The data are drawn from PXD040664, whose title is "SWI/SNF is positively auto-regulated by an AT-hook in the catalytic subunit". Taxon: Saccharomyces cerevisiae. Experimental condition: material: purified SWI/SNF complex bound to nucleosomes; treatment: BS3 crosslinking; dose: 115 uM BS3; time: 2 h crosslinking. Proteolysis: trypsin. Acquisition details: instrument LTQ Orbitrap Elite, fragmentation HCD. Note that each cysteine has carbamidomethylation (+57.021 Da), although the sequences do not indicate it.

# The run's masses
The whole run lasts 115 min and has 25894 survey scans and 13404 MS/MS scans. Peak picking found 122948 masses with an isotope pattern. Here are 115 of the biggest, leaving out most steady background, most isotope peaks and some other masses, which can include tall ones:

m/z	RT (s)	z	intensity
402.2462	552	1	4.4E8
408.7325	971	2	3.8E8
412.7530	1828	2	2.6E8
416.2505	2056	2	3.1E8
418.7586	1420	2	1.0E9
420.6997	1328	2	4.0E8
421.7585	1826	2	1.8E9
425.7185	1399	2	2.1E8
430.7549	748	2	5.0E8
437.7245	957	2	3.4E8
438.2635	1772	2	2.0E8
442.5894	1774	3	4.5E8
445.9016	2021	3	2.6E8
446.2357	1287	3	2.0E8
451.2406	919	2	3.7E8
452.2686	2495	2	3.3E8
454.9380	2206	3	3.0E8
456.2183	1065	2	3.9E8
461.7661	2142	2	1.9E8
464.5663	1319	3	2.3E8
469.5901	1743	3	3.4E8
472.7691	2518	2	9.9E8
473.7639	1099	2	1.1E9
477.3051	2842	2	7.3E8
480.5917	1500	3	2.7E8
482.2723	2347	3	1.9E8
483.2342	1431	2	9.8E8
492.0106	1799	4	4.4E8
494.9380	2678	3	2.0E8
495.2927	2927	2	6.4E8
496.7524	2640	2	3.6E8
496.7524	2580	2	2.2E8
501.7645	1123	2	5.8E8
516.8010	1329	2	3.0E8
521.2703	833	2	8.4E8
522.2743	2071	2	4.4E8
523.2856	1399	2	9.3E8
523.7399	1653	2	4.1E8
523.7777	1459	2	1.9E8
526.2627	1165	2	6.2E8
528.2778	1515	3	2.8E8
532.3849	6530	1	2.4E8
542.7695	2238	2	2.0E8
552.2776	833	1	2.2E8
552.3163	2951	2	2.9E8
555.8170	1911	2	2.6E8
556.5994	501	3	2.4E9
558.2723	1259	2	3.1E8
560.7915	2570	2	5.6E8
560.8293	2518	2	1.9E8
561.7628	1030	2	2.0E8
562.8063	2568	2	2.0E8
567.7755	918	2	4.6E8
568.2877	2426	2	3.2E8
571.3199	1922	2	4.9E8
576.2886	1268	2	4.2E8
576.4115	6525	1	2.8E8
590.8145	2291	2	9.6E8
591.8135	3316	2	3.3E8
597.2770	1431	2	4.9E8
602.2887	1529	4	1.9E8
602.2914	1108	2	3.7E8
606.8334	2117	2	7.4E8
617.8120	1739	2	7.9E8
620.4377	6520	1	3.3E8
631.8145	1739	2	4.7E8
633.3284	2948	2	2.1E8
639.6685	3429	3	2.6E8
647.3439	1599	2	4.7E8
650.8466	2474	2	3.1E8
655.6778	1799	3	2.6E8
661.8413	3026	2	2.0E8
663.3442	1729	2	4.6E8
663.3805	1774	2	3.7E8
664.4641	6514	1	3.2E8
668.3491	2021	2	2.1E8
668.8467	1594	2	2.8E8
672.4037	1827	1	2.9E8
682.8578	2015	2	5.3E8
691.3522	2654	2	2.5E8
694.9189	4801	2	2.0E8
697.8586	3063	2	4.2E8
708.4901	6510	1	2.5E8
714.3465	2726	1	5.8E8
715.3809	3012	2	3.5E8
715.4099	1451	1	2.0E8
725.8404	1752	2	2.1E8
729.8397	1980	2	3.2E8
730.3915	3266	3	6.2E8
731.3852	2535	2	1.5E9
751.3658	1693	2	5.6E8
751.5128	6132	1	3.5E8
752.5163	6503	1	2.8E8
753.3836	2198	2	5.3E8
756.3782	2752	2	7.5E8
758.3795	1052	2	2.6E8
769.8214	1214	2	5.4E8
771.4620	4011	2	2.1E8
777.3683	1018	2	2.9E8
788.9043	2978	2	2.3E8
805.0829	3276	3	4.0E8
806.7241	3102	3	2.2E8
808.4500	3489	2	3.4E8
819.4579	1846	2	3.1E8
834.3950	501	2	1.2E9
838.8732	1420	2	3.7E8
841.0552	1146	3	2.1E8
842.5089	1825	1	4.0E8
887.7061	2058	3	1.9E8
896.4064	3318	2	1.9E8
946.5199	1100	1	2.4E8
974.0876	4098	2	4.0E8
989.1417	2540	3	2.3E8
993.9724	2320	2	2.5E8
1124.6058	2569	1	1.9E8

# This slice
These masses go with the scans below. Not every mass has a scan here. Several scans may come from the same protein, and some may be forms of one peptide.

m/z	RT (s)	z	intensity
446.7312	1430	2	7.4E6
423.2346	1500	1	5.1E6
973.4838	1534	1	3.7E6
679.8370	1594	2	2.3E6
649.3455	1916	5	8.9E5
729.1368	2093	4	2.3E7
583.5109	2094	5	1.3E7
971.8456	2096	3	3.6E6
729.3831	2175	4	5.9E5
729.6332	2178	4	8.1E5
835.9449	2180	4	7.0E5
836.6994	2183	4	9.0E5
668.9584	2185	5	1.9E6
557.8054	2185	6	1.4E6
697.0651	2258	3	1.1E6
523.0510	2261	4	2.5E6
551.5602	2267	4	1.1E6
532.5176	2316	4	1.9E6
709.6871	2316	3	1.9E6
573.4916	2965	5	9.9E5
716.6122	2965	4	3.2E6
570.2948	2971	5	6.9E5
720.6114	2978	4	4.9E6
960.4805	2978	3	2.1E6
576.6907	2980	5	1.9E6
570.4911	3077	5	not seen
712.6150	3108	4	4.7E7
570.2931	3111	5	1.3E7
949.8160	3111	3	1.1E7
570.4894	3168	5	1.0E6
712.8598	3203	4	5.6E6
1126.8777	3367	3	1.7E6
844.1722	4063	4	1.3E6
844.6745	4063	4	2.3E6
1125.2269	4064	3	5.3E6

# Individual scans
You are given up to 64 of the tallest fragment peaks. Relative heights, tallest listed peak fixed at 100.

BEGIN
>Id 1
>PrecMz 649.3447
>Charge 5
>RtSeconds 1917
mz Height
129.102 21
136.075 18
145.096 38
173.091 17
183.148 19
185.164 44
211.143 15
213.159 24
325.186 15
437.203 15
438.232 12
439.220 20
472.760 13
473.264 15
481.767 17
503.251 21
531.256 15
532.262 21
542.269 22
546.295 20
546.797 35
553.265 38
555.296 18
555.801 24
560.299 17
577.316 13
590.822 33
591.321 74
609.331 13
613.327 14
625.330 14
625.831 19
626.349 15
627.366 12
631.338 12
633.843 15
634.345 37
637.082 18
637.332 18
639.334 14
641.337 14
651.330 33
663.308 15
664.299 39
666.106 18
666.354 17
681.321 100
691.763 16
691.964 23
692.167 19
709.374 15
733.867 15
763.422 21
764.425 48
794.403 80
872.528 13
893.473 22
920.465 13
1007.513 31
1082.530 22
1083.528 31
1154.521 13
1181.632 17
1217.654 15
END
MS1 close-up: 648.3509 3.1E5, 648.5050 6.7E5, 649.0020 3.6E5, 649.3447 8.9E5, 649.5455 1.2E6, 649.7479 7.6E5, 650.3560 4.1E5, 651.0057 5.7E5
Assignment: SNKTHTEQNNPPKPQKPVPLNVLQDQYK, 0.90
From: Transcription regulatory protein SNF2 (SNF2, P22082)
What each peak is: 681.321 is y5, 794.403 is y6, 664.299 is y5-NH3, 553.265 is y4, 1007.513 is y8, 893.473 is y7, 129.102 is y1-H2O, 136.075 is immonium Y, 663.308 is y5-H2O, 325.186 is internal PLN, 1217.654 is y10, 1154.521 is b10, 609.331 is y10 2+, 438.232 is y3

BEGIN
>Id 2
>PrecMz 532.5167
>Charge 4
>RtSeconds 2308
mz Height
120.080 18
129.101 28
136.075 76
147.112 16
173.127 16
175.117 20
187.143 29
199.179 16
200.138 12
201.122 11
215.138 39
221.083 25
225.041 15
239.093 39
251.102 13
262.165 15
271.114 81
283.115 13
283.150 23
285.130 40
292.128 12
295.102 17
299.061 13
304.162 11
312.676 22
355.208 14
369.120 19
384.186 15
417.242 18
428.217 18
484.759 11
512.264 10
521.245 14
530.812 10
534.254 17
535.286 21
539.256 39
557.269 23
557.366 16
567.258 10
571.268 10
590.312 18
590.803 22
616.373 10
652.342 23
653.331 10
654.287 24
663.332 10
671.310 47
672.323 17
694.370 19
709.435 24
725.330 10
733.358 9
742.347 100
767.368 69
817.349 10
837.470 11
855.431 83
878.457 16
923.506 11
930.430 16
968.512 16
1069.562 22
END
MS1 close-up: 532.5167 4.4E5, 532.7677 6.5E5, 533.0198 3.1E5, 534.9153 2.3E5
Assignment: ISHSNIDYQTLLANSDHAK, 0.99
From: Transcription regulatory protein SNF2 (SNF2, P22082)
What each peak is: 742.347 is y7, 855.431 is y8, 136.075 is immonium Y, 767.368 is b7, 671.310 is y6, 539.256 is b5, 215.138 is internal TL, 187.143 is internal TL-CO, 129.101 is y1-H2O, 654.287 is y6-NH3, 652.342 is b6, 557.269 is y5, 1069.562 is y10, 590.803 is y11-NH3 2+, 535.286 is y10 2+, 428.217 is y8 2+, 590.312 is y11-H2O 2+, 672.323 is y12-NH3 2+, 173.127 is a2, 968.512 is y9, 147.112 is y1, 930.430 is b8, 384.186 is b7 2+, 521.245 is b5-H2O, 355.208 is y3, 200.138 is y2-H2O, 292.128 is internal YQ, 201.122 is b2, 484.759 is y9 2+, 571.268 is b10-H2O 2+, 725.330 is y7-NH3

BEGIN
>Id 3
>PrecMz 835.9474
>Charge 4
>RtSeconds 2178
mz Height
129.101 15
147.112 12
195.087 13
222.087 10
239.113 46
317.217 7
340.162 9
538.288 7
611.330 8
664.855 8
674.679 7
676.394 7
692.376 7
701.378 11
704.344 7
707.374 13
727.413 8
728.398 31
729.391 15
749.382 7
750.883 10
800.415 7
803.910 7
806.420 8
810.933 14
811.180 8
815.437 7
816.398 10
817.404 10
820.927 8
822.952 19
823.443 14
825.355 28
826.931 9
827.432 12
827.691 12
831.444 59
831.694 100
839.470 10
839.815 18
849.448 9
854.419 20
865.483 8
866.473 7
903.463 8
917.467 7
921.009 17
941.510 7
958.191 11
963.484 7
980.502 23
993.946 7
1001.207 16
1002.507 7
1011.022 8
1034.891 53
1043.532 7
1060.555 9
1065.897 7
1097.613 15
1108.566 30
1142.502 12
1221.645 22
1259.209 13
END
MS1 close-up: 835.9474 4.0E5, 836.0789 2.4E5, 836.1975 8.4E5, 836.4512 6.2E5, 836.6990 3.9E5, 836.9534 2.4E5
Assignment: THTEQNNPPKPQKPVPLNVLQDQYKEGIK, 0.99
From: Transcription regulatory protein SNF2 (SNF2, P22082)
What each peak is: 831.694 is prec-NH3 4+, 831.444 is prec-H2O 4+, 1034.891 is y27 3+, 239.113 is b2, 1108.566 is y9, 825.355 is b7, 980.502 is y8, 1221.645 is y10, 822.952 is y14 2+, 921.009 is y16 2+, 1001.207 is y26 3+, 1097.613 is y19 2+, 129.101 is y1-H2O, 707.374 is b19 3+, 147.112 is y1, 958.191 is y25 3+, 839.470 is y22 3+, 750.883 is b13 2+, 1060.555 is b19 2+, 340.162 is b3, 865.483 is y7, 611.330 is y10 2+, 1011.022 is b18 2+, 317.217 is y3, 963.484 is y8-NH3, 1002.507 is b18-NH3 2+

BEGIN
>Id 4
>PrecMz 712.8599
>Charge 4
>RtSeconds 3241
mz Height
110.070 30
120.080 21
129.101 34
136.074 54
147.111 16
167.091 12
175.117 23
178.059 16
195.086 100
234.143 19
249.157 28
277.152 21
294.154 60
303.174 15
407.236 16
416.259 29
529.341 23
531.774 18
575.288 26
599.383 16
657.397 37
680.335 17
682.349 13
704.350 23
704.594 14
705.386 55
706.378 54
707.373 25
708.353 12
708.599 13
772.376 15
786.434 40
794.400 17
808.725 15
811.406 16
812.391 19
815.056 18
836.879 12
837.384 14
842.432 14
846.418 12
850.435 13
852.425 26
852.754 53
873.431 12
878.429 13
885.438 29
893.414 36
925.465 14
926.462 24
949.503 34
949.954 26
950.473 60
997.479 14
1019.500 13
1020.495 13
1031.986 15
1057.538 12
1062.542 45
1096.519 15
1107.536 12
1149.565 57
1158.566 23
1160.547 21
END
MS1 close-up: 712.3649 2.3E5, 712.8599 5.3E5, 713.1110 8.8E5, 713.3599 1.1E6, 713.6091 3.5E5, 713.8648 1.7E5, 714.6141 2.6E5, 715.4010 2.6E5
Assignment: GHVLQFEWHQN[Deamidated]SLLTNTHPNFLSK, 0.60; alternatively GHVLQFEWHQ[Deamidated]NSLLTNTHPNFLSK, 0.20
Localization is not certain.
From: Transcription regulatory protein SNF2 (SNF2, P22082)
What each peak is for the first candidate: 195.086 is b2, 294.154 is b3, 705.386 is y6, 852.754 is y21 3+ iso1, 129.101 is y1-H2O, 110.070 is immonium H, 885.438 is y22 3+, 852.425 is y21 3+, 926.462 is y16 2+, 120.080 is immonium F, 234.143 is y2, 407.236 is b4, 811.406 is b7, 147.111 is y1, 997.479 is b8, 1019.500 is y17 2+, 708.599 is prec-NH3 4+, 1057.538 is y9, 167.091 is a2, 708.353 is prec-H2O 4+

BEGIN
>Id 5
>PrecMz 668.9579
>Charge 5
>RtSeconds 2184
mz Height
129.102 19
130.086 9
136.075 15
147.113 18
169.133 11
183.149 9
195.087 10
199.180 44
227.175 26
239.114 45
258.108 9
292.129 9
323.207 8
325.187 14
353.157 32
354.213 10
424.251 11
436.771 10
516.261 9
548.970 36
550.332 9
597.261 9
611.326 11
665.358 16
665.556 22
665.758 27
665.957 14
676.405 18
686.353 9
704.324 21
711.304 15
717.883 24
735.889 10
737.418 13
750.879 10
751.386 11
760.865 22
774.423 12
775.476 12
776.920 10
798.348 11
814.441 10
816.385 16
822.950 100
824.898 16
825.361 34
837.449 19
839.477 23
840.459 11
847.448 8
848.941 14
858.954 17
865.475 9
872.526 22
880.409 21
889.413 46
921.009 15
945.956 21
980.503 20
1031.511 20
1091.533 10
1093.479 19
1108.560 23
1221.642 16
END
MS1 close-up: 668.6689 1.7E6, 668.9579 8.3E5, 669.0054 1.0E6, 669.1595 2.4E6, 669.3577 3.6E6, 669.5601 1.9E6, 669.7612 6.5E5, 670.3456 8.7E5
The same neutral mass as scan 3, at another charge and at about the same time. The peaks in common include scan 3's y7, y8, y9, y10, y10 2+, y14 2+, y16 2+ and y22 3+.
Assignment: THTEQNNPPKPQKPVPLNVLQDQYKEGIK, 0.99
From: Transcription regulatory protein SNF2 (SNF2, P22082)
What each peak is: 822.950 is y14 2+, 239.114 is b2, 548.970 is y14 3+, 665.758 is prec-NH3 5+ iso1, 717.883 is y12 2+, 839.477 is y22 3+, 1108.560 is y9, 665.556 is prec-NH3 5+, 980.503 is y8, 129.102 is y1-H2O, 147.113 is y1, 1221.642 is y10, 665.358 is prec-H2O 5+, 136.075 is immonium Y, 711.304 is b6, 921.009 is y16 2+, 665.957 is prec-NH3 5+ iso2, 848.941 is b15 2+, 325.187 is internal PLN, 737.418 is y6, 774.423 is y13 2+, 424.251 is internal VPLN, 751.386 is b13 2+ iso1, 611.326 is y10 2+, 750.879 is b13 2+, 814.441 is y14-NH3 2+, 1091.533 is y9-NH3, 354.213 is internal KPQ, 258.108 is internal EQ, 550.332 is internal PQKPV, 130.086 is y1-NH3, 865.475 is y7, 292.129 is internal QY, 597.261 is b5, 323.207 is internal PPK

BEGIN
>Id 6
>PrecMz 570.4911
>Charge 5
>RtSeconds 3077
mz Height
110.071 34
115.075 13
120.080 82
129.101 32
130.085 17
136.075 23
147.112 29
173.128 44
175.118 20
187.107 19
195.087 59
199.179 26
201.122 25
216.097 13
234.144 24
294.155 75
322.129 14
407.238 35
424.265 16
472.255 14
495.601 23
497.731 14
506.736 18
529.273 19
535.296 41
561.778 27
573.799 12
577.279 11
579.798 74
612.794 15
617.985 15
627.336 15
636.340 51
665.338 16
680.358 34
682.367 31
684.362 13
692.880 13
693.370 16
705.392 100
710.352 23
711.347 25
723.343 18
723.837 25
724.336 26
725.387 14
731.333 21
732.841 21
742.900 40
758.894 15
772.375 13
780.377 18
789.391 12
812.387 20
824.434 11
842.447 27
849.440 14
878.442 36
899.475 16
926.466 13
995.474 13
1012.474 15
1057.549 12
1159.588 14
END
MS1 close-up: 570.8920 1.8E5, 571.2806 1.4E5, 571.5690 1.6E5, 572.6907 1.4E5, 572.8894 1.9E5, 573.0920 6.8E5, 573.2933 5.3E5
Assignment: GHVLQFEWHQN[Deamidated]SLLTNTHPNFLSK, 0.55; alternatively GHVLQFEWHQ[Deamidated]NSLLTNTHPNFLSK, 0.30; alternatively GHVLQFEWHQNSLLTNTHPNFLSK at M+1, 0.05
From: Transcription regulatory protein SNF2 (SNF2, P22082)
What each peak is for the first candidate: 705.392 is y6, 120.080 is immonium F, 294.155 is b3, 579.798 is y10 2+, 195.087 is b2, 636.340 is y11 2+, 173.128 is internal SL-CO, 535.296 is b5, 407.238 is b4, 110.071 is immonium H, 129.101 is y1-H2O, 682.367 is b6, 147.112 is y1, 842.447 is y7, 724.336 is b12-H2O 2+ iso1, 201.122 is internal SL, 723.837 is b12-H2O 2+, 234.144 is y2, 732.841 is b12 2+, 529.273 is y9 2+, 780.377 is b13-H2O 2+, 130.085 is y1-NH3, 665.338 is b6-NH3, 617.985 is y16 3+, 627.336 is y11-H2O 2+, 472.255 is y8 2+, 684.362 is y12-NH3 2+, 926.466 is y16 2+, 995.474 is b17-NH3 2+, 692.880 is y12 2+, 216.097 is internal TN, 1057.549 is y9, 824.434 is y7-H2O

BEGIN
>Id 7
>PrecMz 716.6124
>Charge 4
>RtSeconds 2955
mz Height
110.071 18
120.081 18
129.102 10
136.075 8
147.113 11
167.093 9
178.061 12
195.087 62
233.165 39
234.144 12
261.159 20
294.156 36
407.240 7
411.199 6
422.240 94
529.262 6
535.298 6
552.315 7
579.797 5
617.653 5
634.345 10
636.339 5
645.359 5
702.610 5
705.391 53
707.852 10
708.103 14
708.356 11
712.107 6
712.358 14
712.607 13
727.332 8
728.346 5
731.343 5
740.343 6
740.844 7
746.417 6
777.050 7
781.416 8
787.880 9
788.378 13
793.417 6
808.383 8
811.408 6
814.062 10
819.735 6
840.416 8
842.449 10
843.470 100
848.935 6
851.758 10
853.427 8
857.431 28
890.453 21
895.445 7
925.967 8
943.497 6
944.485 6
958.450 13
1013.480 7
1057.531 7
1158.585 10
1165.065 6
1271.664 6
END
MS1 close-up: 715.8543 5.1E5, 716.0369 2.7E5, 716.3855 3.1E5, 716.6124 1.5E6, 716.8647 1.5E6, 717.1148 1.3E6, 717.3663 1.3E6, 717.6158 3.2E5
Assignment: GHVLQFEW[Oxidation]HQNSLLTNTHPNFLSK, 0.90
From: Transcription regulatory protein SNF2 (SNF2, P22082)
What each peak is: 195.087 is b2, 705.391 is y6, 233.165 is internal FL-CO, 294.156 is b3, 857.431 is y21 3+, 890.453 is y22 3+, 261.159 is internal FL, 110.071 is immonium H, 120.081 is immonium F, 712.358 is prec-NH3 4+, 712.607 is prec-NH3 4+ iso1, 788.378 is b13-H2O 2+ iso1, 234.144 is y2, 147.113 is y1, 1158.585 is y10, 129.102 is y1-H2O, 842.449 is y7, 787.880 is b13-H2O 2+, 167.093 is a2, 925.967 is y16 2+, 853.427 is b14 2+, 407.240 is b4, 777.050 is y19 3+, 1057.531 is y9, 740.844 is b12 2+ iso1, 1013.480 is b8, 740.343 is b12 2+, 793.417 is y14 2+, 1271.664 is y11, 811.408 is b7, 819.735 is y20 3+, 712.107 is prec-H2O 4+, 848.935 is y15-NH3 2+, 1165.065 is y19 2+, 535.298 is b5, 943.497 is y8, 636.339 is y11 2+, 579.797 is y10 2+, 617.653 is y16 3+

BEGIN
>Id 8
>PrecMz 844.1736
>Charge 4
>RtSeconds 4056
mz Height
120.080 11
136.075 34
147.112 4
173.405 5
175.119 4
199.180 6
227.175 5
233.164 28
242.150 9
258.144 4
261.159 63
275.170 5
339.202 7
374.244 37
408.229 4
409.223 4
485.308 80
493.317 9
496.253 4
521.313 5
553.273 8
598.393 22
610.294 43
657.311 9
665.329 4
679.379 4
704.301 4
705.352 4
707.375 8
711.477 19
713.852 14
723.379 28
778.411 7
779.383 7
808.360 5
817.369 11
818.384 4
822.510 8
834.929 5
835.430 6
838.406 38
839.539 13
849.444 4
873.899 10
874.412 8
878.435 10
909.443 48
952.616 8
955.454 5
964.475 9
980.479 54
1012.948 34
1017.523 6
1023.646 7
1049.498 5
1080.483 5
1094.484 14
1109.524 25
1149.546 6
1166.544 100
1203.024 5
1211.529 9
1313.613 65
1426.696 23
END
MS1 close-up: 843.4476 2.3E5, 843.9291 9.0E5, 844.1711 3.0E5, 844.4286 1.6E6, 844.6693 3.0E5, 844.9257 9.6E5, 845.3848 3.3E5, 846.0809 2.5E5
Assignment: LLNDECTESTRENALYDYYALQLLPLQK, 0.90
From: Transcription regulatory protein SNF2 (SNF2, P22082)
What each peak is: 485.308 is y4, 136.075 is immonium Y, 1012.948 is b17 2+, 598.393 is y5, 711.477 is y6, 1094.484 is b18 2+, 839.539 is y7, 817.369 is b14 2+, 873.899 is b15 2+, 1211.529 is b20 2+, 952.616 is y8, 822.510 is y7-NH3, 339.202 is internal PLQ, 1023.646 is y9, 199.180 is a2, 808.360 is b14-H2O 2+, 1203.024 is b20-NH3 2+, 275.170 is y2, 227.175 is b2, 258.144 is y2-NH3, 147.112 is y1

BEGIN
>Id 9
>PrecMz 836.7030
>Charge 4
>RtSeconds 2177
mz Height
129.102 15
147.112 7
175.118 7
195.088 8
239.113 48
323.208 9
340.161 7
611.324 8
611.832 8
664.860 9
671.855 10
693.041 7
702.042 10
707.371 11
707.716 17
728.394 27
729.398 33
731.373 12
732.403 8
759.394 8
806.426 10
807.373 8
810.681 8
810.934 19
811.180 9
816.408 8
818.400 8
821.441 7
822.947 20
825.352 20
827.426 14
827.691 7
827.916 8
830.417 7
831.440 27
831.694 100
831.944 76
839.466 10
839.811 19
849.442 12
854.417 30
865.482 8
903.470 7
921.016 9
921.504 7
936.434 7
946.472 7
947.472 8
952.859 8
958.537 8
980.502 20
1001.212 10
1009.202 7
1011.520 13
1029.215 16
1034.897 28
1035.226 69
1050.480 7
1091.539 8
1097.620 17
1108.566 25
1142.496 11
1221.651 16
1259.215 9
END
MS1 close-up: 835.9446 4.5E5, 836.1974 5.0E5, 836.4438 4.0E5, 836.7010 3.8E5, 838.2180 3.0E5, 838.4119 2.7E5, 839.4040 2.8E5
Assignment: THTEQNNPPKPQKPVPLNVLQDQYKEGIK at M+3, 0.80; alternatively THTEQNNPPKPQ[Deamidated]KPVPLNVLQDQYKEGIK at M+2, 0.05
Deamidation and a 13C precursor both add about 1 Da.
From: Transcription regulatory protein SNF2 (SNF2, P22082)
What each peak is for the first candidate: 831.694 is prec-NH3 4+, 831.944 is prec-NH3 4+ iso1, 1035.226 is y27 3+ iso1, 239.113 is b2, 1034.897 is y27 3+, 831.440 is prec-H2O 4+, 1108.566 is y9, 822.947 is y14 2+, 980.502 is y8, 825.352 is b7, 810.934 is y28 4+ iso1, 1097.620 is y19 2+, 1221.651 is y10, 129.102 is y1-H2O, 707.371 is b19 3+, 839.466 is y22 3+, 1001.212 is y26 3+, 811.180 is y28 4+ iso2, 921.016 is y16 2+, 323.208 is internal PPK, 1091.539 is y9-NH3, 810.681 is y28 4+, 865.482 is y7, 611.324 is y10 2+, 147.112 is y1, 340.161 is b3

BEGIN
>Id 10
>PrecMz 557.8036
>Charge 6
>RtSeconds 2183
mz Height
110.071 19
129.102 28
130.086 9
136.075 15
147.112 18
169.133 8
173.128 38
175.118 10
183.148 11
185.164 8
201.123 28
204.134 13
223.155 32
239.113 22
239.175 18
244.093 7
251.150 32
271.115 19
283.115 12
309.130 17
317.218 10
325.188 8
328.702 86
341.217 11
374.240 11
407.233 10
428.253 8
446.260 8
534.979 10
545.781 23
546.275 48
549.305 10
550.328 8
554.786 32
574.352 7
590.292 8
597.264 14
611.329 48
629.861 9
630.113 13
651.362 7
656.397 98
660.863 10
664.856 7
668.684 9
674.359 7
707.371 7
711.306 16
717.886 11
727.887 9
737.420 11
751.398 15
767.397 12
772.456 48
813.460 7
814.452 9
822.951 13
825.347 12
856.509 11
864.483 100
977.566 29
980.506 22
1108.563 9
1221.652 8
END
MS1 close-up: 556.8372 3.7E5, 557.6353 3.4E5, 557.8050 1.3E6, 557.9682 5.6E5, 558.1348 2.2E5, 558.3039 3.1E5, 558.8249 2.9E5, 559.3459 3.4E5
Assignment: THTEQNNPPKPQKPVPLNVLQDQYKEGIK at M+1, 0.95
From: Transcription regulatory protein SNF2 (SNF2, P22082)
What each peak is: 546.275 is y9-NH3 2+, 611.329 is y10 2+, 554.786 is y9 2+, 129.102 is y1-H2O, 545.781 is y9-H2O 2+, 980.506 is y8, 239.113 is b2, 110.071 is immonium H, 147.112 is y1, 711.306 is b6, 136.075 is immonium Y, 597.264 is b5, 822.951 is y14 2+, 825.347 is b7, 737.420 is y6, 717.886 is y12 2+, 341.217 is internal VLQ, 317.218 is y3, 660.863 is y11 2+, 1108.563 is y9, 130.086 is y1-NH3, 446.260 is y4, 325.188 is internal PLN, 1221.652 is y10, 428.253 is y4-H2O, 707.371 is b19 3+, 574.352 is y5, 674.359 is b18 3+

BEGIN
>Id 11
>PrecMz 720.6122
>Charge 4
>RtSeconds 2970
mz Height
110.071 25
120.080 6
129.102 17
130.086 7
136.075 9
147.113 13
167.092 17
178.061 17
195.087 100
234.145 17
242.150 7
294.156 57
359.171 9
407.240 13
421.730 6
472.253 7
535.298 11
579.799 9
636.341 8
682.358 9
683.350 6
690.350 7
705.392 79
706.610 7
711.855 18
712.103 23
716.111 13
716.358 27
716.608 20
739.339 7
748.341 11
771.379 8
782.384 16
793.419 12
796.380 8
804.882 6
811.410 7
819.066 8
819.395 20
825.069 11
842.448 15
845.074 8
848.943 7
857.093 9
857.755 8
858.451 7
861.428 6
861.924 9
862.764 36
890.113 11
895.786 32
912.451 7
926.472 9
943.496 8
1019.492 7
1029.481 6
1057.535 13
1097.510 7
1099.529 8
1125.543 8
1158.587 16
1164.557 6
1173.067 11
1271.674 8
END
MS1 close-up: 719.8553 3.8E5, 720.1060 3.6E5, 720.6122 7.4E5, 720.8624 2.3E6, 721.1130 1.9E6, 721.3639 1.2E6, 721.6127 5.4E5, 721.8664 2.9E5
Compared with scan 7, this peptide measures about 16.00 Da heavier. The peaks in common include that scan's y7, y8, y9, y10, y10 2+, y11, y11 2+ and y14 2+. Shifted by that mass, divided by the ion's charge: scan 7's b8 to 1029.481, b12 2+ to 748.341, b14 2+ to 861.428, y19 2+ to 1173.067, y19 3+ to 782.384.
Assignment: GHVLQFEW[Dioxidation]HQNSLLTNTHPNFLSK, 0.90
From: Transcription regulatory protein SNF2 (SNF2, P22082)
What each peak is: 195.087 is b2, 705.392 is y6, 294.156 is b3, 862.764 is y21 3+, 895.786 is y22 3+, 716.358 is prec-NH3 4+, 110.071 is immonium H, 716.608 is prec-NH3 4+ iso1, 234.145 is y2, 129.102 is y1-H2O, 167.092 is a2, 782.384 is y19 3+, 1158.587 is y10, 842.448 is y7, 1057.535 is y9, 147.113 is y1, 716.111 is prec-H2O 4+, 407.240 is b4, 793.419 is y14 2+, 748.341 is b12 2+, 1173.067 is y19 2+, 825.069 is y20 3+, 535.298 is b5, 579.799 is y10 2+, 359.171 is internal PNF, 861.924 is b14 2+ iso1, 926.472 is y8-NH3, 845.074 is b21 3+, 636.341 is y11 2+, 1099.529 is y18 2+, 1271.674 is y11, 943.496 is y8, 811.410 is b7, 130.086 is y1-NH3, 472.253 is y8 2+, 848.943 is y15-NH3 2+, 1019.492 is b17 2+, 690.350 is y17 3+, 242.150 is internal LQ, 739.339 is b12-H2O 2+, 804.882 is b13 2+, 120.080 is immonium F, 421.730 is y7 2+, 1029.481 is b8, 861.428 is b14 2+, 1164.557 is y19-NH3 2+

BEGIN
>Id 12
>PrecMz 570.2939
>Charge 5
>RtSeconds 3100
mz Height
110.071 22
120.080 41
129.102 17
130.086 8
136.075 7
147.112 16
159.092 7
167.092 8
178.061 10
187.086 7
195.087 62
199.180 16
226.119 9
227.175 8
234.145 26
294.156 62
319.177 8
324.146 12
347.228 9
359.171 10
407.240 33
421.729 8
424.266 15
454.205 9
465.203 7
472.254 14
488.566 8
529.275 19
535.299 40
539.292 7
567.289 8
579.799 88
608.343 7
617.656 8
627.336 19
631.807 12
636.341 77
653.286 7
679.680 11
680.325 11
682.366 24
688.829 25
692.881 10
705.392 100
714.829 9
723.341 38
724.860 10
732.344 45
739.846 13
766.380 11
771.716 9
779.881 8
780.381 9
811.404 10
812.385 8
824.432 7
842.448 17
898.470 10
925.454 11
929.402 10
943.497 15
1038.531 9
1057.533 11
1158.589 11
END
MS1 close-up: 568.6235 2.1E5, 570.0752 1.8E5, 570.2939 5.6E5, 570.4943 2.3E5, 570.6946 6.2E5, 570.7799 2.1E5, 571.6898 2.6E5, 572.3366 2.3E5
Relative to scan 7, this peptide measures about 15.99 Da lighter. Shared peaks include scan 7's y6, y7, y8, y9, y10, y10 2+, y11 2+ and y16 3+. Shifted by that mass, divided by the ion's charge: scan 7's b12 2+ to 732.344, y19 3+ to 771.716.
Assignment: GHVLQFEWHQNSLLTNTHPNFLSK, 0.99
From: Transcription regulatory protein SNF2 (SNF2, P22082)
What each peak is: 705.392 is y6, 579.799 is y10 2+, 636.341 is y11 2+, 195.087 is b2, 294.156 is b3, 732.344 is b12 2+, 120.080 is immonium F, 535.299 is b5, 723.341 is b12-H2O 2+, 407.240 is b4, 234.145 is y2, 688.829 is b11 2+, 682.366 is b6, 110.071 is immonium H, 529.275 is y9 2+, 627.336 is y11-H2O 2+, 842.448 is y7, 129.102 is y1-H2O, 199.180 is internal LL-CO, 147.112 is y1, 943.497 is y8, 472.254 is y8 2+, 631.807 is b10 2+, 324.146 is internal WH, 1057.533 is y9, 1158.589 is y10, 679.680 is y17 3+, 692.881 is y12 2+, 359.171 is internal PNF, 811.404 is b7, 347.228 is y3, 771.716 is y19 3+, 454.205 is internal TNTH, 780.381 is b13-H2O 2+ iso1, 617.656 is y16 3+, 167.092 is a2, 779.881 is b13-H2O 2+, 130.086 is y1-NH3, 421.729 is y7 2+, 488.566 is b12 3+, 227.175 is internal LL, 159.092 is immonium W, 608.343 is y5

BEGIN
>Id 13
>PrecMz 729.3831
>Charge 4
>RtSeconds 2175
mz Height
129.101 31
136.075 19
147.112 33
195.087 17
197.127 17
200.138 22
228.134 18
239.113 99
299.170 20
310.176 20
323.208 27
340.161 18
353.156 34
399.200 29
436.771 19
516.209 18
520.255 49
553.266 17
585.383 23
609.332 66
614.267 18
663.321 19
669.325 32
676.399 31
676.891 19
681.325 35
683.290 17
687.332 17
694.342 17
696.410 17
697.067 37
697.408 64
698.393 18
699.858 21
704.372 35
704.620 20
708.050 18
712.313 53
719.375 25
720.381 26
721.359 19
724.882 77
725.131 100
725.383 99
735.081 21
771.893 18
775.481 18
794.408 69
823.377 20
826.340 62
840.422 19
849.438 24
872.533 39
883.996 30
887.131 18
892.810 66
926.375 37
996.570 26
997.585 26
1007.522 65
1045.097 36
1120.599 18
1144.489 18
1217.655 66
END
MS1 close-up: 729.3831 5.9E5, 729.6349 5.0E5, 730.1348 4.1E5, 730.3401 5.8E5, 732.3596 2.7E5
Assignment: THTEQNN[Deamidated]PPKPQKPVPLNVLQDQYK, 0.45; alternatively THTEQN[Deamidated]NPPKPQKPVPLNVLQDQYK, 0.30; alternatively THTEQ[Deamidated]NNPPKPQKPVPLNVLQDQYK, 0.20
Localization is not certain.
From: Transcription regulatory protein SNF2 (SNF2, P22082)
What each peak is for the first candidate: 725.131 is prec-NH3 4+, 239.113 is b2, 725.383 is prec-NH3 4+ iso1, 724.882 is prec-H2O 4+, 794.408 is y6, 609.332 is y10 2+, 1217.655 is y10, 892.810 is y23 3+, 1007.522 is y8, 697.408 is y18 3+ iso1, 826.340 is b7, 697.067 is y18 3+, 1045.097 is y18 2+, 681.325 is y5, 147.112 is y1, 129.101 is y1-H2O, 883.996 is y15 2+, 323.208 is internal PPK, 996.570 is y17 2+, 849.438 is b15 2+, 200.138 is internal LN-CO, 310.176 is y2, 663.321 is y5-H2O, 136.075 is immonium Y, 840.422 is b15-H2O 2+, 1120.599 is y9, 698.393 is y12-H2O 2+, 228.134 is internal LN, 340.161 is b3, 687.332 is b12 2+, 553.266 is y4, 197.127 is internal PV

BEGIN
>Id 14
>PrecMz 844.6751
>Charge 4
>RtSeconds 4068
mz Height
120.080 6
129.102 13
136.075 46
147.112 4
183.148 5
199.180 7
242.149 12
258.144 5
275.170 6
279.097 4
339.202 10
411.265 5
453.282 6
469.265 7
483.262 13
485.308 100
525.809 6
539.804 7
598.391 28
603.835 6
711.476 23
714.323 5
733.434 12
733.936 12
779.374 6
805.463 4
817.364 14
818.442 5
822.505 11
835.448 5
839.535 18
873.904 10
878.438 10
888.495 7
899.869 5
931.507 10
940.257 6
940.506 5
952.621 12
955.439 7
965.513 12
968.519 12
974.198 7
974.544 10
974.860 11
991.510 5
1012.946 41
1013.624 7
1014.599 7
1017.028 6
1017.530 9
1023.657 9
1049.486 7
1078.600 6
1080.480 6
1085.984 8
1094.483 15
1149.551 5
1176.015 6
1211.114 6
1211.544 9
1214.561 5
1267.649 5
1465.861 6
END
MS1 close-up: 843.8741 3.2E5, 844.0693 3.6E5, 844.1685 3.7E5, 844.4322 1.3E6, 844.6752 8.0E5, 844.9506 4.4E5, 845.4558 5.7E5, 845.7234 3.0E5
Assignment: LLNDECTESTRENALYDYYALQLLPLQK at M+2, 0.90
From: Transcription regulatory protein SNF2 (SNF2, P22082)
What each peak is: 485.308 is y4, 136.075 is immonium Y, 1012.946 is b17 2+, 598.391 is y5, 711.476 is y6, 839.535 is y7, 1094.483 is b18 2+, 817.364 is b14 2+, 129.102 is y1-H2O, 952.621 is y8, 242.149 is internal LQ, 822.505 is y7-NH3, 873.904 is b15 2+, 339.202 is internal PLQ, 1023.657 is y9, 1211.544 is b20 2+, 955.439 is b16 2+, 199.180 is a2, 1176.015 is b19 2+, 275.170 is y2, 258.144 is y2-NH3, 279.097 is internal YD, 147.112 is y1

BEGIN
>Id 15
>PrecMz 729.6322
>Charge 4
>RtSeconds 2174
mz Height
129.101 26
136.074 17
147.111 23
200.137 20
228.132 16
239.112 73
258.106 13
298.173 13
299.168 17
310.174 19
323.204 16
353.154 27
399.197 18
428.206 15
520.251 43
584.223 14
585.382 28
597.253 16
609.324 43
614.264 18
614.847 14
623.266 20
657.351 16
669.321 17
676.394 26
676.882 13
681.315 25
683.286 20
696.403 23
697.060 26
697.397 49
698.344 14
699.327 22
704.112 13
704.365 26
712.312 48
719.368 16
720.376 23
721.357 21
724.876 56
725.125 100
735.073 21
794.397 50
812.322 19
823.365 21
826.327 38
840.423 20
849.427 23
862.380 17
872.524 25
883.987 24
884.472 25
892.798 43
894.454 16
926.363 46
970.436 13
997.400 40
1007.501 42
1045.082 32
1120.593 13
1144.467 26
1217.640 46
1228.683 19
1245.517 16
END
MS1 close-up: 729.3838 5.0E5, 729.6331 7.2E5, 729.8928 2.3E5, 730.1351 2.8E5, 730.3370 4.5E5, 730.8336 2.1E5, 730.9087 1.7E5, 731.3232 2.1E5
Assignment: THTEQNN[Deamidated]PPKPQKPVPLNVLQDQYK at M+1, 0.60; alternatively THTEQN[Deamidated]NPPKPQKPVPLNVLQDQYK at M+1, 0.30
From: Transcription regulatory protein SNF2 (SNF2, P22082)
What each peak is for the first candidate: 725.125 is prec-NH3 4+, 239.112 is b2, 724.876 is prec-H2O 4+, 794.397 is y6, 697.397 is y18 3+ iso1, 1217.640 is y10, 892.798 is y23 3+, 609.324 is y10 2+, 1007.501 is y8, 826.327 is b7, 1045.082 is y18 2+, 697.060 is y18 3+, 129.101 is y1-H2O, 704.365 is y24 4+ iso1, 681.315 is y5, 883.987 is y15 2+, 849.427 is b15 2+, 147.111 is y1, 200.137 is internal LN-CO, 840.423 is b15-H2O 2+, 310.174 is y2, 136.074 is immonium Y, 597.253 is b5, 323.204 is internal PPK, 228.132 is internal LN, 1120.593 is y9, 258.106 is internal EQ, 704.112 is y24 4+

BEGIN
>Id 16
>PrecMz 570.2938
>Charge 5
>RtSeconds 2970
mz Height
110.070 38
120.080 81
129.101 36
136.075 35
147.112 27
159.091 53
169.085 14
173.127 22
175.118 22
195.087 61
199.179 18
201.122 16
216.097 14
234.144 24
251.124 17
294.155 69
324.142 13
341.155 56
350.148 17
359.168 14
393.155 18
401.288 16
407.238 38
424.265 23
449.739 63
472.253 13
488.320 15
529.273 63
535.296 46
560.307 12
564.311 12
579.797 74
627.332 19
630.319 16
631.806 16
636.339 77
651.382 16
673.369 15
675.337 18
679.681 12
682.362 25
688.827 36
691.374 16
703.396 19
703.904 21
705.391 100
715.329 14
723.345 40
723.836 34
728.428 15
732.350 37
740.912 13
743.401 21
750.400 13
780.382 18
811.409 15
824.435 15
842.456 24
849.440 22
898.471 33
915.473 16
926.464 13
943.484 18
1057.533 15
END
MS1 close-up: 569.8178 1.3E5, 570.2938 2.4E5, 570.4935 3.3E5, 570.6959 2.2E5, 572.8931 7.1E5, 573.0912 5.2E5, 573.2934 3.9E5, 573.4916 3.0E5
Same precursor as scan 12, but 2 min earlier. The peaks in common include scan 12's y7, y8, y8 2+, y9, y9 2+, y10 2+, y11 2+ and y17 3+.
Assignment: GHVLQFEWHQNSLLTNTHPNFLSK, 0.99
From: Transcription regulatory protein SNF2 (SNF2, P22082)
What each peak is: 705.391 is y6, 120.080 is immonium F, 636.339 is y11 2+, 579.797 is y10 2+, 294.155 is b3, 529.273 is y9 2+, 195.087 is b2, 159.091 is immonium W, 535.296 is b5, 723.345 is b12-H2O 2+, 110.070 is immonium H, 407.238 is b4, 732.350 is b12 2+, 688.827 is b11 2+, 129.101 is y1-H2O, 723.836 is b12-NH3 2+, 147.112 is y1, 682.362 is b6, 234.144 is y2, 842.456 is y7, 173.127 is internal SL-CO, 627.332 is y11-H2O 2+, 780.382 is b13-NH3 2+, 943.484 is y8, 201.122 is internal SL, 631.806 is b10 2+, 824.435 is y7-H2O, 811.409 is b7, 1057.533 is y9, 359.168 is internal PNF, 216.097 is internal TN, 324.142 is internal WH, 926.464 is y8-NH3, 472.253 is y8 2+, 679.681 is y17 3+

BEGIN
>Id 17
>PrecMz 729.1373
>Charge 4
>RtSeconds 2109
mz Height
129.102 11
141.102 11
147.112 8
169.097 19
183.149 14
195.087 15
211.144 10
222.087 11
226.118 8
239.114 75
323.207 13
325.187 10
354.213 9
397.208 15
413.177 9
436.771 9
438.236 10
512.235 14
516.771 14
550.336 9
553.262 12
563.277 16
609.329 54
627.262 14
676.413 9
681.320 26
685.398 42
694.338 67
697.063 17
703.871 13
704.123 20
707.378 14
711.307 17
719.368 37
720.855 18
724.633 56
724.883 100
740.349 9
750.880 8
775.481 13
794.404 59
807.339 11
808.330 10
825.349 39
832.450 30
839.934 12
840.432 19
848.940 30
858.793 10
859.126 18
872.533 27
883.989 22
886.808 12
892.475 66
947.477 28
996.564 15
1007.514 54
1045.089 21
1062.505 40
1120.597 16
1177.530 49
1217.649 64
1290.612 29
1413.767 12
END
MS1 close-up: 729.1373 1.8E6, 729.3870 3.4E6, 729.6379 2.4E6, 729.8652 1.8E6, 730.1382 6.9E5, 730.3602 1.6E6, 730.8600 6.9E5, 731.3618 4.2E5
Relative to scan 1, this peptide measures about 329.17 Da lighter. Recurring here: scan 1's y3, y4, y5, y6, y8, y10 and y10 2+. Moved by the same mass: scan 1's b10 to 825.349 (b7 here).
Assignment: THTEQNNPPKPQKPVPLNVLQDQYK, 0.99
From: Transcription regulatory protein SNF2 (SNF2, P22082)
What each peak is: 724.883 is prec-NH3 4+, 239.114 is b2, 892.475 is y23 3+, 1217.649 is y10, 794.404 is y6, 724.633 is prec-H2O 4+, 609.329 is y10 2+, 1007.514 is y8, 825.349 is b7, 848.940 is b15 2+, 681.320 is y5, 883.989 is y15 2+, 1045.089 is y18 2+, 704.123 is y24 4+ iso1, 840.432 is b15-NH3 2+, 859.126 is y22 3+ iso1, 711.307 is b6, 697.063 is y18 3+, 1120.597 is y9, 996.564 is y17 2+, 183.149 is internal PL-CO, 703.871 is y24 4+, 323.207 is internal PPK, 839.934 is b15-H2O 2+, 1413.767 is y12, 553.262 is y4, 807.339 is b7-H2O, 129.102 is y1-H2O, 438.236 is y3, 211.144 is internal PL, 858.793 is y22 3+, 325.187 is internal PLN, 676.413 is internal PPKPQK, 354.213 is internal KPQ, 550.336 is internal PQKPV, 413.177 is b7 2+, 147.112 is y1, 750.880 is b13 2+, 226.118 is internal PQ

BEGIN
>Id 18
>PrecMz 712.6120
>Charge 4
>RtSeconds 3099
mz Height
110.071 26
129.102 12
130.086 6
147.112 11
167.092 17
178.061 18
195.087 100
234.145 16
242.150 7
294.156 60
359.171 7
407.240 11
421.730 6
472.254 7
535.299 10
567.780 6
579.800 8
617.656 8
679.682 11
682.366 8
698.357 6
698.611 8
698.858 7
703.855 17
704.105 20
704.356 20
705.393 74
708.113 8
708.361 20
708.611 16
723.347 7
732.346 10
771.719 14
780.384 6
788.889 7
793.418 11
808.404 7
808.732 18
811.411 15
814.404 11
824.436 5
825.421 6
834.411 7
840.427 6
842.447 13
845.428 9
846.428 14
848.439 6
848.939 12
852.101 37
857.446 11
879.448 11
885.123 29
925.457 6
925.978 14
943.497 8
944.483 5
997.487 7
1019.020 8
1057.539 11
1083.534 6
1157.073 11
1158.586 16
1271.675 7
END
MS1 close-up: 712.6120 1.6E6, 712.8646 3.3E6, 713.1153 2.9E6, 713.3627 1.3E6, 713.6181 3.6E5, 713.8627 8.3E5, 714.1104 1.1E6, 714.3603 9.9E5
The same neutral mass as scan 16, at another charge, but 2 min later. The peaks in common include scan 16's y2, y6, y7, y8, y8 2+, y9, y10 2+ and y17 3+.
Assignment: GHVLQFEWHQNSLLTNTHPNFLSK, 0.99
From: Transcription regulatory protein SNF2 (SNF2, P22082)
What each peak is: 195.087 is b2, 705.393 is y6, 294.156 is b3, 852.101 is y21 3+, 885.123 is y22 3+, 110.071 is immonium H, 708.361 is prec-NH3 4+, 167.092 is a2, 708.611 is prec-NH3 4+ iso1, 234.145 is y2, 1158.586 is y10, 811.411 is b7, 771.719 is y19 3+, 925.978 is y16 2+, 842.447 is y7, 848.939 is y15-NH3 2+, 129.102 is y1-H2O, 793.418 is y14 2+, 1157.073 is y19 2+, 857.446 is y15 2+, 407.240 is b4, 147.112 is y1, 679.682 is y17 3+, 814.404 is y20 3+, 1057.539 is y9, 535.299 is b5, 732.346 is b12 2+, 845.428 is b14 2+, 682.366 is b6, 579.800 is y10 2+, 617.656 is y16 3+, 1019.020 is y17 2+, 698.611 is y23 4+ iso1, 943.497 is y8, 708.113 is prec-H2O 4+, 834.411 is b21 3+, 788.889 is b13 2+, 698.858 is y23 4+ iso2, 997.487 is b8, 472.254 is y8 2+, 242.150 is internal LQ, 359.171 is internal PNF, 1271.675 is y11, 723.347 is b12-H2O 2+, 825.421 is y7-NH3, 698.357 is y23 4+, 1083.534 is y18 2+, 848.439 is y15-H2O 2+, 130.086 is y1-NH3, 421.730 is y7 2+, 567.780 is b9 2+, 824.436 is y7-H2O

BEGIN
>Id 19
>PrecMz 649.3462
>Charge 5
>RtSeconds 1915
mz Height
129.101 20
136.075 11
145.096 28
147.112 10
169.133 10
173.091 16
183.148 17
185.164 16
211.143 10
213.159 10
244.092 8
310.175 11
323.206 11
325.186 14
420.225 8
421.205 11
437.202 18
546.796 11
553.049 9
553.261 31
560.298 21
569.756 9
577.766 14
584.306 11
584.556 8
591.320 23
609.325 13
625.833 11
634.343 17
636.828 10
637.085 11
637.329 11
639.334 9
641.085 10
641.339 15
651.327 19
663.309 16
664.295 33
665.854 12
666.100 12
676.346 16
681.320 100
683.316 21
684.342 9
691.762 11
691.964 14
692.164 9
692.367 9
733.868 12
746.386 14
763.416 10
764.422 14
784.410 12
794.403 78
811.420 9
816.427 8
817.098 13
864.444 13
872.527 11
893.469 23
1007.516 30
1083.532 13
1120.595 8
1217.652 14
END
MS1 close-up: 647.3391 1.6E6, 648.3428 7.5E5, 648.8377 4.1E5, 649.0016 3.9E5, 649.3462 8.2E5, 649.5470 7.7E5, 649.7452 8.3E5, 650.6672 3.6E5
Same precursor as scan 1 and at about the same time. Recurring here: that scan's y4, y5, y6, y7, y8, y10 and y10 2+.
Assignment: SNKTHTEQNNPPKPQKPVPLNVLQDQYK, 0.90
From: Transcription regulatory protein SNF2 (SNF2, P22082)
What each peak is: 681.320 is y5, 794.403 is y6, 664.295 is y5-NH3, 553.261 is y4, 1007.516 is y8, 893.469 is y7, 129.101 is y1-H2O, 651.327 is b6-H2O, 183.148 is internal PL-CO, 185.164 is internal VL-CO, 663.309 is y5-H2O, 577.766 is b10 2+, 1217.652 is y10, 325.186 is internal PLN, 609.325 is y10 2+, 817.098 is b22 3+, 136.075 is immonium Y, 310.175 is y2, 323.206 is internal PPK, 421.205 is y3-NH3, 213.159 is internal VL, 211.143 is internal PL, 147.112 is y1, 1120.595 is y9, 420.225 is y3-H2O, 244.092 is internal QD

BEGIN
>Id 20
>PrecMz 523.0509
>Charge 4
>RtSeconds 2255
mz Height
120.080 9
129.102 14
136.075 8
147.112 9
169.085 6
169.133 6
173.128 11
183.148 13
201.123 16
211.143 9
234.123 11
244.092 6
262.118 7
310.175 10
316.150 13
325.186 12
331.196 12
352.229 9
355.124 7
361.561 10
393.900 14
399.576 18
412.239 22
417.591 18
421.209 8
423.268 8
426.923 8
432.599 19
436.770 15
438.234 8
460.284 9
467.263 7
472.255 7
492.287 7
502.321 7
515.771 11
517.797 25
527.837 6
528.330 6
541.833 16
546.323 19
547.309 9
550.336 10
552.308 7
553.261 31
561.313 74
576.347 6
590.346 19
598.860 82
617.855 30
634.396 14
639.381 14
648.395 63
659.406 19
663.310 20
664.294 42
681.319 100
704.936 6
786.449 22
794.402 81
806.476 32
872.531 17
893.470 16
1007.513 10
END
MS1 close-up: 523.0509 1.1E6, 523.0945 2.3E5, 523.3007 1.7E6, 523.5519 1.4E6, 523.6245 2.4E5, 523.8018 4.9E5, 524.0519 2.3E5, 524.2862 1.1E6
Against scan 17, this peptide measures about 824.35 Da lighter. Recurring here: that scan's y1, y3, y4, y5, y6 and y8. Shifted by that mass, divided by the ion's charge: scan 17's b15 2+ to 436.770 (b8 2+ here).
Assignment: PPKPQKPVPLNVLQDQYK, 0.99
From: Transcription regulatory protein SNF2 (SNF2, P22082)
What each peak is: 681.319 is y5, 598.860 is b11 2+, 794.402 is y6, 648.395 is b12 2+, 664.294 is y5-NH3, 553.261 is y4, 663.310 is y5-H2O, 432.599 is b12 3+, 590.346 is b11-NH3 2+, 399.576 is b11 3+, 872.531 is b8, 893.470 is y7, 541.833 is b10 2+, 436.770 is b8 2+, 129.102 is y1-H2O, 183.148 is internal PL-CO, 325.186 is internal PLN, 1007.513 is y8, 310.175 is y2, 550.336 is internal PQKPV, 361.561 is b10 3+, 147.112 is y1, 211.143 is internal PL, 438.234 is y3, 136.075 is immonium Y, 421.209 is y3-NH3, 244.092 is internal QD, 704.936 is b13 2+

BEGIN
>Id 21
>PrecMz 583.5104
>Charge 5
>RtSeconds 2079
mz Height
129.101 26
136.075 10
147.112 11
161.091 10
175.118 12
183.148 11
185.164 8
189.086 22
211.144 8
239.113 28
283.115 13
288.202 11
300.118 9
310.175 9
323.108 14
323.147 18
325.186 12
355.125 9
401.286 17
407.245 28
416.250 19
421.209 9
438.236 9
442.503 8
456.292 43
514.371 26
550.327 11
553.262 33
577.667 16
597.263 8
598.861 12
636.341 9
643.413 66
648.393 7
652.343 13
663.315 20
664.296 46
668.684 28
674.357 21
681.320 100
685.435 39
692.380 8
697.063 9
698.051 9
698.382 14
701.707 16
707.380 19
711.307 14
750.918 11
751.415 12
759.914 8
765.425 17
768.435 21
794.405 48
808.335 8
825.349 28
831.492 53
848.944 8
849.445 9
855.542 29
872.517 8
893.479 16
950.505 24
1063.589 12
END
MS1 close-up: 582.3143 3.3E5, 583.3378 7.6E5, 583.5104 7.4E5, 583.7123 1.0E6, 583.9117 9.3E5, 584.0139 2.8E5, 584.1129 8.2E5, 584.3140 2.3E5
The same neutral mass as scan 17, at another charge and at about the same time. The peaks in common include that scan's b7, b15 2+, y1, y3, y4, y5, y6 and y18 3+.
Assignment: THTEQNNPPKPQKPVPLNVLQDQYK, 0.99
From: Transcription regulatory protein SNF2 (SNF2, P22082)
What each peak is: 681.320 is y5, 794.405 is y6, 664.296 is y5-NH3, 553.262 is y4, 825.349 is b7, 239.113 is b2, 129.101 is y1-H2O, 674.357 is b18 3+, 663.315 is y5-H2O, 707.380 is y12 2+, 893.479 is y7, 698.382 is y12-H2O 2+, 711.307 is b6, 325.186 is internal PLN, 147.112 is y1, 136.075 is immonium Y, 636.341 is b17 3+, 421.209 is y3-NH3, 310.175 is y2, 697.063 is y18 3+, 849.445 is b15 2+ iso1, 438.236 is y3, 597.263 is b5, 808.335 is b7-NH3, 848.944 is b15 2+

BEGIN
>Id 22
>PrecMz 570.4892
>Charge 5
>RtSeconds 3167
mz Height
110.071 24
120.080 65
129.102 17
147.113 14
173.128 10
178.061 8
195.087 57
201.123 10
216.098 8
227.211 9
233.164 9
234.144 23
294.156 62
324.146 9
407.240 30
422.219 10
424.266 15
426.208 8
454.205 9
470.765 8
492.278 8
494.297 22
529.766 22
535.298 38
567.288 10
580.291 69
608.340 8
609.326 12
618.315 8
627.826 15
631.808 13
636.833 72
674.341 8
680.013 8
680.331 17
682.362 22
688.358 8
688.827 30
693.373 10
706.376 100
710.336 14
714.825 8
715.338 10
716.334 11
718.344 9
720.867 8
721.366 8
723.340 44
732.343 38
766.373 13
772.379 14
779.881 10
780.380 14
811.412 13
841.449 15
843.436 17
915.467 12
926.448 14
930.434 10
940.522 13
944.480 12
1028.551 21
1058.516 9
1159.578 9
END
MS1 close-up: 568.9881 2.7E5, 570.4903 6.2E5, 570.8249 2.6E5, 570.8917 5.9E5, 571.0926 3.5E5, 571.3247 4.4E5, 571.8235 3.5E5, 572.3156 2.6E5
Relative to scan 12, this peptide measures about 0.98 Da heavier. Shared peaks include that scan's b5, b6, b7, b10 2+, b11 2+, b12 2+, y1 and y2. Shifted by that mass, divided by the ion's charge: that scan's y5 to 609.326, y6 to 706.376, y7 to 843.436, y7 2+ to 422.219, y8 to 944.480.
Assignment: GHVLQFEWHQNSLLTNTHPN[Deamidated]FLSK, 0.98
From: Transcription regulatory protein SNF2 (SNF2, P22082)
What each peak is: 706.376 is y6, 636.833 is y11 2+, 580.291 is y10 2+, 120.080 is immonium F, 294.156 is b3, 195.087 is b2, 723.340 is b12-H2O 2+, 535.298 is b5, 732.343 is b12 2+, 407.240 is b4, 688.827 is b11 2+, 110.071 is immonium H, 234.144 is y2, 494.297 is y4, 682.362 is b6, 529.766 is y9 2+, 129.102 is y1-H2O, 843.436 is y7, 627.826 is y11-H2O 2+, 780.380 is b13-NH3 2+, 147.113 is y1, 631.808 is b10 2+, 811.412 is b7, 944.480 is y8, 609.326 is y5, 173.128 is internal SL-CO, 422.219 is y7 2+, 693.373 is y12 2+, 779.881 is b13-H2O 2+, 201.123 is internal SL, 1159.578 is y10, 324.146 is internal WH, 454.205 is internal TNTH, 1058.516 is y9, 216.098 is internal TN, 680.013 is y17 3+

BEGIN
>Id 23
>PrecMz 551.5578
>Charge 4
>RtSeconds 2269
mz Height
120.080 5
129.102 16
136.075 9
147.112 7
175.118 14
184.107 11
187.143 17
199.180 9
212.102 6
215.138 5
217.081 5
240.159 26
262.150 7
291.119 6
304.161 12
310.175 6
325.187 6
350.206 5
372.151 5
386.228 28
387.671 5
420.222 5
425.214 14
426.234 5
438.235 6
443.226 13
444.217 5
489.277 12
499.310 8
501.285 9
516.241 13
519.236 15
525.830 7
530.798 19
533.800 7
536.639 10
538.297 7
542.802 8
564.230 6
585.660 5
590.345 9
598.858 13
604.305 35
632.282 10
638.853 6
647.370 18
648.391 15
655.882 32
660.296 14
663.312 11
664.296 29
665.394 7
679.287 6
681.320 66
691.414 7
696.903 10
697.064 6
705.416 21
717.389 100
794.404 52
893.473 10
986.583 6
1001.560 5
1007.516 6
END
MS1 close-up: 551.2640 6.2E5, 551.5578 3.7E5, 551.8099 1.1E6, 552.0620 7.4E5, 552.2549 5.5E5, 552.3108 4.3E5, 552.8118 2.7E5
Against scan 20, the neutral mass is about 114.03 Da heavier. Recurring here: scan 20's y1, y2, y3, y5, y6, y7 and y8. Moved by the same mass, divided by the ion's charge: scan 20's b10 2+ to 598.858 (b11 2+ here), b11 2+ to 655.882 (b12 2+ here), b12 2+ to 705.416 (b13 2+ here).
Assignment: NPPKPQKPVPLNVLQDQYK, 0.99
From: Transcription regulatory protein SNF2 (SNF2, P22082)
What each peak is: 681.320 is y5, 794.404 is y6, 655.882 is b12 2+, 664.296 is y5-NH3, 705.416 is b13 2+, 647.370 is b12-NH3 2+, 129.102 is y1-H2O, 598.858 is b11 2+, 184.107 is a2, 663.312 is y5-H2O, 696.903 is b13-NH3 2+, 893.473 is y7, 136.075 is immonium Y, 590.345 is b11-NH3 2+, 533.800 is b10-NH3 2+, 147.112 is y1, 665.394 is internal PLNVLQ, 325.187 is internal PLN, 438.235 is y3, 986.583 is b9, 310.175 is y2, 1007.516 is y8, 212.102 is b2, 697.064 is y18 3+, 372.151 is internal QDQ, 420.222 is b4-NH3

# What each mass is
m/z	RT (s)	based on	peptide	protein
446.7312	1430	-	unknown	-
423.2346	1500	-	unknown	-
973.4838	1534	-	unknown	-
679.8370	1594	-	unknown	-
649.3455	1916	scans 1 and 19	SNKTHTEQNNPPKPQKPVPLNVLQDQYK	SNF2
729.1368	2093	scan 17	THTEQNNPPKPQKPVPLNVLQDQYK	SNF2
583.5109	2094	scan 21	THTEQNNPPKPQKPVPLNVLQDQYK	SNF2
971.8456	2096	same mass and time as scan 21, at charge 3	THTEQNNPPKPQKPVPLNVLQDQYK	SNF2
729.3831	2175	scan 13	THTEQNN[Deamidated]PPKPQKPVPLNVLQDQYK (site uncertain)	SNF2
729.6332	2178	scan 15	THTEQNN[Deamidated]PPKPQKPVPLNVLQDQYK at M+1 (uncertain)	SNF2
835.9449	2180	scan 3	THTEQNNPPKPQKPVPLNVLQDQYKEGIK	SNF2
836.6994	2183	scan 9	THTEQNNPPKPQKPVPLNVLQDQYKEGIK at M+3 (uncertain)	SNF2
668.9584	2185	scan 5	THTEQNNPPKPQKPVPLNVLQDQYKEGIK	SNF2
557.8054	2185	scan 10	THTEQNNPPKPQKPVPLNVLQDQYKEGIK at M+1	SNF2
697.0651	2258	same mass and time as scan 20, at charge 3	PPKPQKPVPLNVLQDQYK	SNF2
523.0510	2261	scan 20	PPKPQKPVPLNVLQDQYK	SNF2
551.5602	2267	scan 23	NPPKPQKPVPLNVLQDQYK	SNF2
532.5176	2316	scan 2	ISHSNIDYQTLLANSDHAK	SNF2
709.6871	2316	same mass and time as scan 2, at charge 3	ISHSNIDYQTLLANSDHAK	SNF2
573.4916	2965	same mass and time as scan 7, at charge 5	GHVLQFEW[Oxidation]HQNSLLTNTHPNFLSK	SNF2
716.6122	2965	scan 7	GHVLQFEW[Oxidation]HQNSLLTNTHPNFLSK	SNF2
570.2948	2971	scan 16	GHVLQFEWHQNSLLTNTHPNFLSK	SNF2
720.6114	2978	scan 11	GHVLQFEW[Dioxidation]HQNSLLTNTHPNFLSK	SNF2
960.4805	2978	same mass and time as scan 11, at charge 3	GHVLQFEW[Dioxidation]HQNSLLTNTHPNFLSK	SNF2
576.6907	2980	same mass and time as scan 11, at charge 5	GHVLQFEW[Dioxidation]HQNSLLTNTHPNFLSK	SNF2
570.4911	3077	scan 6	GHVLQFEWHQN[Deamidated]SLLTNTHPNFLSK (modification uncertain)	SNF2
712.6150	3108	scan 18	GHVLQFEWHQNSLLTNTHPNFLSK	SNF2
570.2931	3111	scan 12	GHVLQFEWHQNSLLTNTHPNFLSK	SNF2
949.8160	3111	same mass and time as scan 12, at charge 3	GHVLQFEWHQNSLLTNTHPNFLSK	SNF2
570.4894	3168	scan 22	GHVLQFEWHQNSLLTNTHPN[Deamidated]FLSK	SNF2
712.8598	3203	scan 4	GHVLQFEWHQN[Deamidated]SLLTNTHPNFLSK (site uncertain)	SNF2
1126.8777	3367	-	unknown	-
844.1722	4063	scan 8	LLNDECTESTRENALYDYYALQLLPLQK	SNF2
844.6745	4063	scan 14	LLNDECTESTRENALYDYYALQLLPLQK at M+2	SNF2
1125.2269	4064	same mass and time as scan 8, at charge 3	LLNDECTESTRENALYDYYALQLLPLQK	SNF2

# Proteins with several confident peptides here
- Scans 1, 2, 3, 4, 5, 6, 7, 8, 9, 10, 11, 12, 13, 14, 15, 16, 17, 18, 19, 20, 21, 22 and 23: 8 peptides of Transcription regulatory protein SNF2 (SNF2, P22082). These scans cover residues 408-439, 458-476, 516-543 and 547-570 of its 1703 residues.